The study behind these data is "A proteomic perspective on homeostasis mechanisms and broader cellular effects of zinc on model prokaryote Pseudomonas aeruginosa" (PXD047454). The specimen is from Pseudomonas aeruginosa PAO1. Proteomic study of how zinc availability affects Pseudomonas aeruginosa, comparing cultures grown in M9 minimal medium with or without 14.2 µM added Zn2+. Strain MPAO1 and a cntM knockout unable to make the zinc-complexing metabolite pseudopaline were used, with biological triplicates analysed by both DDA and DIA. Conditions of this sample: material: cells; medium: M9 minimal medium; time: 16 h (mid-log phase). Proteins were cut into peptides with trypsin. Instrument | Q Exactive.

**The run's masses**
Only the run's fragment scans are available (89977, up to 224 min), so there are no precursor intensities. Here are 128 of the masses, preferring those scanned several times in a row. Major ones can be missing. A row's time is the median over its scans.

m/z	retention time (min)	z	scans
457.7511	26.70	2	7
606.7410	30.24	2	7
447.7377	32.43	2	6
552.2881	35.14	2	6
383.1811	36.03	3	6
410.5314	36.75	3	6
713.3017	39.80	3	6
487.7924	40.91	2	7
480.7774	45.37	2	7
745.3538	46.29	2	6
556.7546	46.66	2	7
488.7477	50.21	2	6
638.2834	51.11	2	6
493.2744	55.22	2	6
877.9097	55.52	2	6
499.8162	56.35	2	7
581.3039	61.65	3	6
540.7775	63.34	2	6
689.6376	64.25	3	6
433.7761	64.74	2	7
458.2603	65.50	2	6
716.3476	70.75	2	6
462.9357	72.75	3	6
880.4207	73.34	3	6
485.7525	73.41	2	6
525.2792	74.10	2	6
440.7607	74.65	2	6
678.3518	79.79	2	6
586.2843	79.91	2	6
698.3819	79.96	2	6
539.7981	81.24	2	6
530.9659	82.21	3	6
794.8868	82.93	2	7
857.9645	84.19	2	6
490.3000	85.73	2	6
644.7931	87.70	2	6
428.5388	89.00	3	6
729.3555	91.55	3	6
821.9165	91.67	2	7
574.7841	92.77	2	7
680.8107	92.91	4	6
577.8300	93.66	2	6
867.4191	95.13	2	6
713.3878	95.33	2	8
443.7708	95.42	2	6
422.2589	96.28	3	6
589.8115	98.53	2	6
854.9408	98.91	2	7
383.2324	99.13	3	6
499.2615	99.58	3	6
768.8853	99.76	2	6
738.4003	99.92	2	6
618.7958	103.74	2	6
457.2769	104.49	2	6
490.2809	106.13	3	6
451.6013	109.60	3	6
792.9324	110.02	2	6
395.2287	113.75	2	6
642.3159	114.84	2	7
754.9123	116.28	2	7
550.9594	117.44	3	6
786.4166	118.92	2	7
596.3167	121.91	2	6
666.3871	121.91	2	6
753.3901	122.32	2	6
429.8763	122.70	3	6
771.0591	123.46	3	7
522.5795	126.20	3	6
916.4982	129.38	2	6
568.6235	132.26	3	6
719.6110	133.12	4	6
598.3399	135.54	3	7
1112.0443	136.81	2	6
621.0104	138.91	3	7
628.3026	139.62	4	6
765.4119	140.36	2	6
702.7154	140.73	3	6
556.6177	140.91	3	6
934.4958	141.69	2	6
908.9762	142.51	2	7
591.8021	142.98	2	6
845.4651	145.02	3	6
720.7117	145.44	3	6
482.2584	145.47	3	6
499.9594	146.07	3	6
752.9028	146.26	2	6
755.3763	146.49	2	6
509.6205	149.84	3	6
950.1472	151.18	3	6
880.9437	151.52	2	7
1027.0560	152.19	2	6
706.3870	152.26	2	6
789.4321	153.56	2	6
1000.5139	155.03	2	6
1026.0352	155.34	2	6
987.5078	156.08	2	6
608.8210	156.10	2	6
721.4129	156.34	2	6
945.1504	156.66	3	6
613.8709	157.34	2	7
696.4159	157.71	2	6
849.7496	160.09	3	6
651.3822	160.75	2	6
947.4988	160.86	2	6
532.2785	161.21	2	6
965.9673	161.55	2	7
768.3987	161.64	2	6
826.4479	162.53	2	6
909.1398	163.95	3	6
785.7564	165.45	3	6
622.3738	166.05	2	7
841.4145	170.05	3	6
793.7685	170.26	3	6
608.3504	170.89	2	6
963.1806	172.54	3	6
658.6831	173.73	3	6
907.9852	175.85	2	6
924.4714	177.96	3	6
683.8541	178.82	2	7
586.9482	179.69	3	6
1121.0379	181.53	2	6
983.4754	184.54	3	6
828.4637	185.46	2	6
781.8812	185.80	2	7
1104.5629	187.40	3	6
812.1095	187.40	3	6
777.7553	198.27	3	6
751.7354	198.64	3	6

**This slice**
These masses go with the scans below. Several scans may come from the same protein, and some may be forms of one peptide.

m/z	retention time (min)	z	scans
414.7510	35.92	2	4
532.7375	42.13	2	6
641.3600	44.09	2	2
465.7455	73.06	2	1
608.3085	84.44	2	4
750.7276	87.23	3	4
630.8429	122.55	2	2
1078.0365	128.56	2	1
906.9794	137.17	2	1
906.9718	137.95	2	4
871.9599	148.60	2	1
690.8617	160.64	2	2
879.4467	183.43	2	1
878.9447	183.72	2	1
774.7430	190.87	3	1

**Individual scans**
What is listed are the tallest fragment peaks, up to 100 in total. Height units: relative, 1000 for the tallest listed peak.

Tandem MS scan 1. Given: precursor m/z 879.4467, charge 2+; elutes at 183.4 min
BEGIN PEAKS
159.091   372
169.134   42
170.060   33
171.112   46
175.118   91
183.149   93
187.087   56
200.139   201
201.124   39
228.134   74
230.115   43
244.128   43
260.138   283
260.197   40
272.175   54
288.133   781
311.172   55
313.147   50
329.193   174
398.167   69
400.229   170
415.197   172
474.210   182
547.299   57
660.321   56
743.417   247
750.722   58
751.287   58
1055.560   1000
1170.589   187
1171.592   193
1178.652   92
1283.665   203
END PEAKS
Labelled peaks: 175.12 y1 +R; 329.19 y3 +PG; 400.23 y4 +A; 547.30 y5 +F; 743.42 y7 +PV; 1055.56 y10 +PTN; 1170.59 y11 +D; 1283.67 y12 +L; 288.13 b2 +TW; 474.21 b3 +W; 260.14 a2; 311.17 internal NPV; 313.15 internal PTN; 415.20 internal WLD; 159.09 immonium W; 1171.59 y11+i
ID: TWWLDPTNPVFAPGR selected as M+1 [0.99]
From: Cysteine protease (PA2044, Q9I271)

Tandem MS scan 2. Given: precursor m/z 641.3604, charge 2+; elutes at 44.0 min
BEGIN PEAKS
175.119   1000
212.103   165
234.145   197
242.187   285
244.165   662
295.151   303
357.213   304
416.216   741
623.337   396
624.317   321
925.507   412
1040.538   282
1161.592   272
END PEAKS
Labelled peaks: 244.17 y2 +PK; 925.51 y9; 1040.54 y10 +D; 242.19 b2 +LK; 357.21 b3 +D
ID: LKDPNNALATPK [0.90]
From: Methionine ABC transporter substrate-binding protein (PA3931, Q9HX85)

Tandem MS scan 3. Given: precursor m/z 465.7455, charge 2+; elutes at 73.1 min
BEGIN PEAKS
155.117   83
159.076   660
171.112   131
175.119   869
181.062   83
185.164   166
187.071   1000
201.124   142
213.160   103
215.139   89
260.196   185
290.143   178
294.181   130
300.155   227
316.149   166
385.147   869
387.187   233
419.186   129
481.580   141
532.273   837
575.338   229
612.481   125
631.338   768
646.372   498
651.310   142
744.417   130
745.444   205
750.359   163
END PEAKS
Labelled peaks: 175.12 y1 +R; 290.14 y2 +D; 419.19 y3 +E; 532.27 y4 +L; 631.34 y5 +V; 744.42 y6 +L; 187.07 b2 +DA; 300.16 b3 +L; 159.08 a2; 185.16 internal LV-CO; 213.16 internal LV
ID: DALVLEDR [0.90]
From: Methionine ABC transporter substrate-binding protein (PA3931, Q9HX85)

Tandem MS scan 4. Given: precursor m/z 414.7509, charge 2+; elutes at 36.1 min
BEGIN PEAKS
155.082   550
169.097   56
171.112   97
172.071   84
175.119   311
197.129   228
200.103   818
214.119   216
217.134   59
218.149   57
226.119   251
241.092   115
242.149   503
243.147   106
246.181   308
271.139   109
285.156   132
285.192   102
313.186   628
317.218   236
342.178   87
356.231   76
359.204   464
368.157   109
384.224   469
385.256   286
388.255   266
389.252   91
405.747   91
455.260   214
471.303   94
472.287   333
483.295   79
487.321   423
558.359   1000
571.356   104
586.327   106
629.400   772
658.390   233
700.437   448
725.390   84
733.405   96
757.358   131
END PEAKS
Labelled peaks: 246.18 y2 +VK; 317.22 y3 +A; 388.26 y4 +A; 487.32 y5 +V; 558.36 y6 +A; 629.40 y7 +A; 700.44 y8 +A; 200.10 b3 +GAA; 271.14 b4 +A; 342.18 b5 +A; 243.15 a4; 405.75 precursor-H2O^2; 171.11 internal AV; 214.12 internal AAA; 242.15 internal AAV; 285.16 internal AAAA; 313.19 internal AAAV
ID: GAAAAVAAVK [0.99]
From: Cysteine protease (PA2044, Q9I271)

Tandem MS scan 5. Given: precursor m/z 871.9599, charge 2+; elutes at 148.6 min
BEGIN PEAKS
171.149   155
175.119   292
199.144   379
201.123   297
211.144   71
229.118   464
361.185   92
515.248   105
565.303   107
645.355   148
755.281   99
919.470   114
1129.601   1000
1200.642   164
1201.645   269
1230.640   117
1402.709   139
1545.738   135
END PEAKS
Labelled peaks: 175.12 y1 +R; 361.19 y3 +AD; 919.47 y8; 1129.60 y10 +PL; 565.30 y10^2; 1200.64 y11 +A; 229.12 b2 +VE; 201.12 a2; 211.14 internal PL
ID: VELSNAPLMQLSVADR [0.90]
From: Cysteine protease (PA2044, Q9I271)

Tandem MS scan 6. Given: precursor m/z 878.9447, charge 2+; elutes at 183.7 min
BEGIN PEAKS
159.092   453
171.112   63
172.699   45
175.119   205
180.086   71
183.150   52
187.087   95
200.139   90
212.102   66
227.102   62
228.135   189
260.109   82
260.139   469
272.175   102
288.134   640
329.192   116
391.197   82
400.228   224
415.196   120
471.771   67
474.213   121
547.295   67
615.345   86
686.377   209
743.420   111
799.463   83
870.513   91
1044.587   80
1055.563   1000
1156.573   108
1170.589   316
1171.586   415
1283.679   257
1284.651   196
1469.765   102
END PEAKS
Labelled peaks: 175.12 y1 +R; 329.19 y3 +PG; 400.23 y4 +A; 547.30 y5 +F; 743.42 y7 +PV; 1055.56 y10 +PTN; 1170.59 y11 +D; 1283.68 y12 +L; 1469.77 y13 +W; 288.13 b2 +TW; 474.21 b3 +W; 260.14 a2; 212.10 internal NP; 415.20 internal WLD; 159.09 immonium W; 1171.59 y11+i
ID: TWWLDPTNPVFAPGR [0.99]
From: Cysteine protease (PA2044, Q9I271)

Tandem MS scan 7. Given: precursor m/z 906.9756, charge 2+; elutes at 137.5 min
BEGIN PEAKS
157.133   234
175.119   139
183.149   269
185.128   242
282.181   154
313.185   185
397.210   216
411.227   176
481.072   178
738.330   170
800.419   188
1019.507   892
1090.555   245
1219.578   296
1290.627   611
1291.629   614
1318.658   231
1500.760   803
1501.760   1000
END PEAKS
Labelled peaks: 175.12 y1 +R; 738.33 y6; 1019.51 y9 +PLA; 1090.56 y10 +A; 1219.58 y11 +E; 1290.63 y12 +A; 1500.76 y14 +PI; 185.13 b2 +AL; 313.19 b3 +Q; 157.13 a2; 282.18 internal PIA; 1291.63 y12+i; 1501.76 y14+i
ID: ALQPIAEAPLAGETEFR [0.99]
From: Cysteine protease (PA2044, Q9I271)

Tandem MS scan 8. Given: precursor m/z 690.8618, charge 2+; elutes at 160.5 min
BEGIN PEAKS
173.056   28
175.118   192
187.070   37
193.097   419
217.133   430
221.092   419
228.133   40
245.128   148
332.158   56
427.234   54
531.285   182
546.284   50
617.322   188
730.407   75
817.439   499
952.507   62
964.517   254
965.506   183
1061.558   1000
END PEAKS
Labelled peaks: 175.12 y1 +R; 546.28 y4 +EIE; 617.32 y5 +A; 730.41 y6 +L; 817.44 y7 +S; 964.52 y8 +F; 1061.56 y9 +P; 531.29 y9^2; 221.09 b2 +GY; 193.10 a2; 217.13 internal PF-CO; 245.13 internal PF; 332.16 internal PFS
ID: GYVPFSLAEIER [0.99]
From: Cysteine protease (PA2044, Q9I271)

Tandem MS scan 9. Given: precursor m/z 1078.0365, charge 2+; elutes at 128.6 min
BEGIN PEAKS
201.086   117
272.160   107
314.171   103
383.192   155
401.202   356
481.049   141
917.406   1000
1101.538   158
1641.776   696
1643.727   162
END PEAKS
Labelled peaks: 917.41 y9; 1641.78 y17; 272.16 b3 +SLA; 401.20 b4 +E; 383.19 b4-H2O; 201.09 internal AE; 314.17 internal LAE
ID: SLAELPDGATVAIPNEGSNSGR [0.60]; something unlisted [0.40]
From: Methionine ABC transporter substrate-binding protein (PA3931, Q9HX85), if the peptide is right

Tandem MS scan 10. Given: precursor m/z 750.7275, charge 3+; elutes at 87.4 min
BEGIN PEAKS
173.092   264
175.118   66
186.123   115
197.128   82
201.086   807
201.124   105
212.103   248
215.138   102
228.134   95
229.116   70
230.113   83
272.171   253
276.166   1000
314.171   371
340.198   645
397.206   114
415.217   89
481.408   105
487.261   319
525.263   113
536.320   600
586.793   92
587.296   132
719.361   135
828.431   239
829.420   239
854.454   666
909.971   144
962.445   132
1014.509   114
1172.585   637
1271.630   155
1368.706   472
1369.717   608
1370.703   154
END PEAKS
Labelled peaks: 175.12 y1 +R; 276.17 y2 +T; 719.36 y6; 962.45 y8 +DQ; 1172.59 y10 +PL; 586.79 y10^2; 1368.71 y12 +PV; 854.45 y16^2; 201.09 b2 +AE; 314.17 b3 +L; 415.22 b4 +T; 829.42 y7-H2O; 909.97 y17-NH3^2; 397.21 b4-H2O; 525.26 b5-H2O; 173.09 a2; 186.12 internal GK; 197.13 internal PV; 201.12 internal LD-CO; 212.10 internal PGG; 215.14 internal LT; 229.12 internal LD; 230.11 internal TQ; 340.20 internal PGGK; 536.32 internal PGGKPV; 587.30 y10^2+i; 1369.72 y12+i
ID: AELTQPGGKPVPLDQSQIDTR [0.99]
From: Cysteine protease (PA2044, Q9I271)

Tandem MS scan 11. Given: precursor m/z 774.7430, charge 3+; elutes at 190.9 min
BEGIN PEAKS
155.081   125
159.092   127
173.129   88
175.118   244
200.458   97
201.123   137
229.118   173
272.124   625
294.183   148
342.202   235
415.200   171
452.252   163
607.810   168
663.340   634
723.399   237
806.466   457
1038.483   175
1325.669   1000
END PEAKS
Labelled peaks: 175.12 y1 +R; 806.47 y7; 1325.67 y12; 663.34 y12^2; 272.12 b3 +GDV; 155.08 internal PG; 201.12 internal DL-CO; 229.12 internal DL; 342.20 internal DLL; 159.09 immonium W
ID: GDVVWDLLVPGMYAPNHAIVR [0.60]; something unlisted [0.40]
From: Cysteine protease (PA2044, Q9I271), if the peptide is right

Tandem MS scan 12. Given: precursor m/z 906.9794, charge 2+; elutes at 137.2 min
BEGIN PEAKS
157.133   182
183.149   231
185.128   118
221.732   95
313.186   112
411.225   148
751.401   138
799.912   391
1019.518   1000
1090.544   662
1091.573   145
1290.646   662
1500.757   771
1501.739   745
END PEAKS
Same precursor as scan 7 and at about the same time. The peaks in common include that scan's b2, b3, y9, y10, y12 and y14.
Labelled peaks: 1019.52 y9; 1090.54 y10 +A; 1290.65 y12 +AE; 1500.76 y14 +PI; 185.13 b2 +AL; 313.19 b3 +Q; 157.13 a2; 411.23 internal PIAE
ID: ALQPIAEAPLAGETEFR [0.90]
From: Cysteine protease (PA2044, Q9I271)

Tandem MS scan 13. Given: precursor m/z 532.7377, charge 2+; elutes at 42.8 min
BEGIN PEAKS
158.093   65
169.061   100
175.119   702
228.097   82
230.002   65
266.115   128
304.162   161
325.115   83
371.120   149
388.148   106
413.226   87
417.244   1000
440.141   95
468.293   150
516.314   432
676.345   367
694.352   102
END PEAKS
Labelled peaks: 175.12 y1 +R; 304.16 y2 +E; 417.24 y3 +L; 516.31 y4 +V; 676.35 y5 +C(+57.02); 158.09 y1-NH3; 169.06 b2-H2O; 371.12 b4-H2O
ID: EGSDC(+57.02)VLER [0.99]
From: Cysteine protease (PA2044, Q9I271)

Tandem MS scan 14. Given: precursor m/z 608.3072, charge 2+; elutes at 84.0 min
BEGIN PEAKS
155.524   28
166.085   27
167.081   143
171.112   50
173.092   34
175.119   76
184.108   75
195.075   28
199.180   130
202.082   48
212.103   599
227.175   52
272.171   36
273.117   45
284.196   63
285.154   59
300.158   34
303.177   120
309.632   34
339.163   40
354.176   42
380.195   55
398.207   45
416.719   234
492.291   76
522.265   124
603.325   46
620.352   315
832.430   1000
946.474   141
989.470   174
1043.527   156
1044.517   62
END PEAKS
Labelled peaks: 175.12 y1 +R; 492.29 y4 +GFL; 620.35 y5 +Q; 832.43 y7 +PD; 416.72 y7^2; 946.47 y8 +N; 1043.53 y9 +P; 522.27 y9^2; 173.09 b2 +TA; 603.33 y5-NH3; 184.11 internal PN-CO; 212.10 internal PN; 380.20 internal APNP
ID: TAPNPDQGFLR [0.99]
From: Cysteine protease (PA2044, Q9I271)

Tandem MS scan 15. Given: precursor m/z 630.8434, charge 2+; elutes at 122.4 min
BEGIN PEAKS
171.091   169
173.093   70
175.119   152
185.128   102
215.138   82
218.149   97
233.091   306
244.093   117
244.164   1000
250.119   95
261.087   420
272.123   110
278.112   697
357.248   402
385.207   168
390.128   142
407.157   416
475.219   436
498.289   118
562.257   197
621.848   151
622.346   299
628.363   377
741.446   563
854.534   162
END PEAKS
Labelled peaks: 244.16 y2 +PK; 357.25 y3 +L; 628.36 y6 +AAE; 741.45 y7 +L; 854.53 y8 +I; 278.11 b2 +YN; 407.16 b3 +E; 261.09 b2-NH3; 390.13 b3-NH3; 250.12 a2; 185.13 internal LA; 244.09 internal NE; 272.12 internal AAE; 385.21 internal LAAE
ID: YNEILAAELPK [0.99]
From: Cysteine protease (PA2044, Q9I271)

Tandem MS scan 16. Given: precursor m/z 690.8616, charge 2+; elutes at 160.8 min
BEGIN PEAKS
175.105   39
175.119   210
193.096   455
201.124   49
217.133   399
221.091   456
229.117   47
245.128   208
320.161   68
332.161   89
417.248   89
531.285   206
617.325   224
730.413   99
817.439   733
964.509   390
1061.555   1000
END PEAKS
The same precursor as scan 8 and at about the same time. Shared peaks include that scan's b2, y1, y5, y6, y7, y8, y9 and y9^2.
Labelled peaks: 175.12 y1 +R; 417.25 y3 +IE; 617.33 y5 +AE; 730.41 y6 +L; 817.44 y7 +S; 964.51 y8 +F; 1061.56 y9 +P; 531.29 y9^2; 221.09 b2 +GY; 320.16 b3 +V; 193.10 a2; 201.12 internal SL; 217.13 internal PF-CO; 245.13 internal PF; 332.16 internal PFS
ID: GYVPFSLAEIER [0.99]
From: Cysteine protease (PA2044, Q9I271)

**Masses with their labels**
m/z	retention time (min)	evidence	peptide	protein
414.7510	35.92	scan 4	GAAAAVAAVK	Cysteine protease (Q9I271)
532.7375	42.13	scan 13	EGSDC(+57.02)VLER	Cysteine protease (Q9I271)
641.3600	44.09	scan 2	LKDPNNALATPK	Methionine ABC transporter substrate-binding protein (Q9HX85)
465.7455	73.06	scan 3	DALVLEDR	Methionine ABC transporter substrate-binding protein (Q9HX85)
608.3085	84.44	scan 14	TAPNPDQGFLR	Cysteine protease (Q9I271)
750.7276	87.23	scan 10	AELTQPGGKPVPLDQSQIDTR	Cysteine protease (Q9I271)
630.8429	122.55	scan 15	YNEILAAELPK	Cysteine protease (Q9I271)
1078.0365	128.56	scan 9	SLAELPDGATVAIPNEGSNSGR (uncertain)	Methionine ABC transporter substrate-binding protein (Q9HX85), if the peptide is right
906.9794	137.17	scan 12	ALQPIAEAPLAGETEFR	Cysteine protease (Q9I271)
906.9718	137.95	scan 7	ALQPIAEAPLAGETEFR	Cysteine protease (Q9I271)
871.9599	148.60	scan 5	VELSNAPLMQLSVADR	Cysteine protease (Q9I271)
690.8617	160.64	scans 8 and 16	GYVPFSLAEIER	Cysteine protease (Q9I271)
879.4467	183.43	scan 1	TWWLDPTNPVFAPGR selected as M+1	Cysteine protease (Q9I271)
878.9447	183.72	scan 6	TWWLDPTNPVFAPGR	Cysteine protease (Q9I271)
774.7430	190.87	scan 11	GDVVWDLLVPGMYAPNHAIVR (uncertain)	Cysteine protease (Q9I271), if the peptide is right

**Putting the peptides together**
- Scans 1, 4, 5, 6, 7, 8, 10, 12, 13, 14, 15 and 16: 9 peptides of Cysteine protease (PA2044, Q9I271). These scans cover residues 25-41, 87-118, 245-265, 296-307, 366-380, 433-448 and 466-474 of its 624 residues. Scan 11 may belong here too.
- Scans 2 and 3: 2 peptides of Methionine ABC transporter substrate-binding protein (PA3931, Q9HX85). These scans cover residues 147-158 and 204-211 of its 259 residues. Scan 9 may belong here too.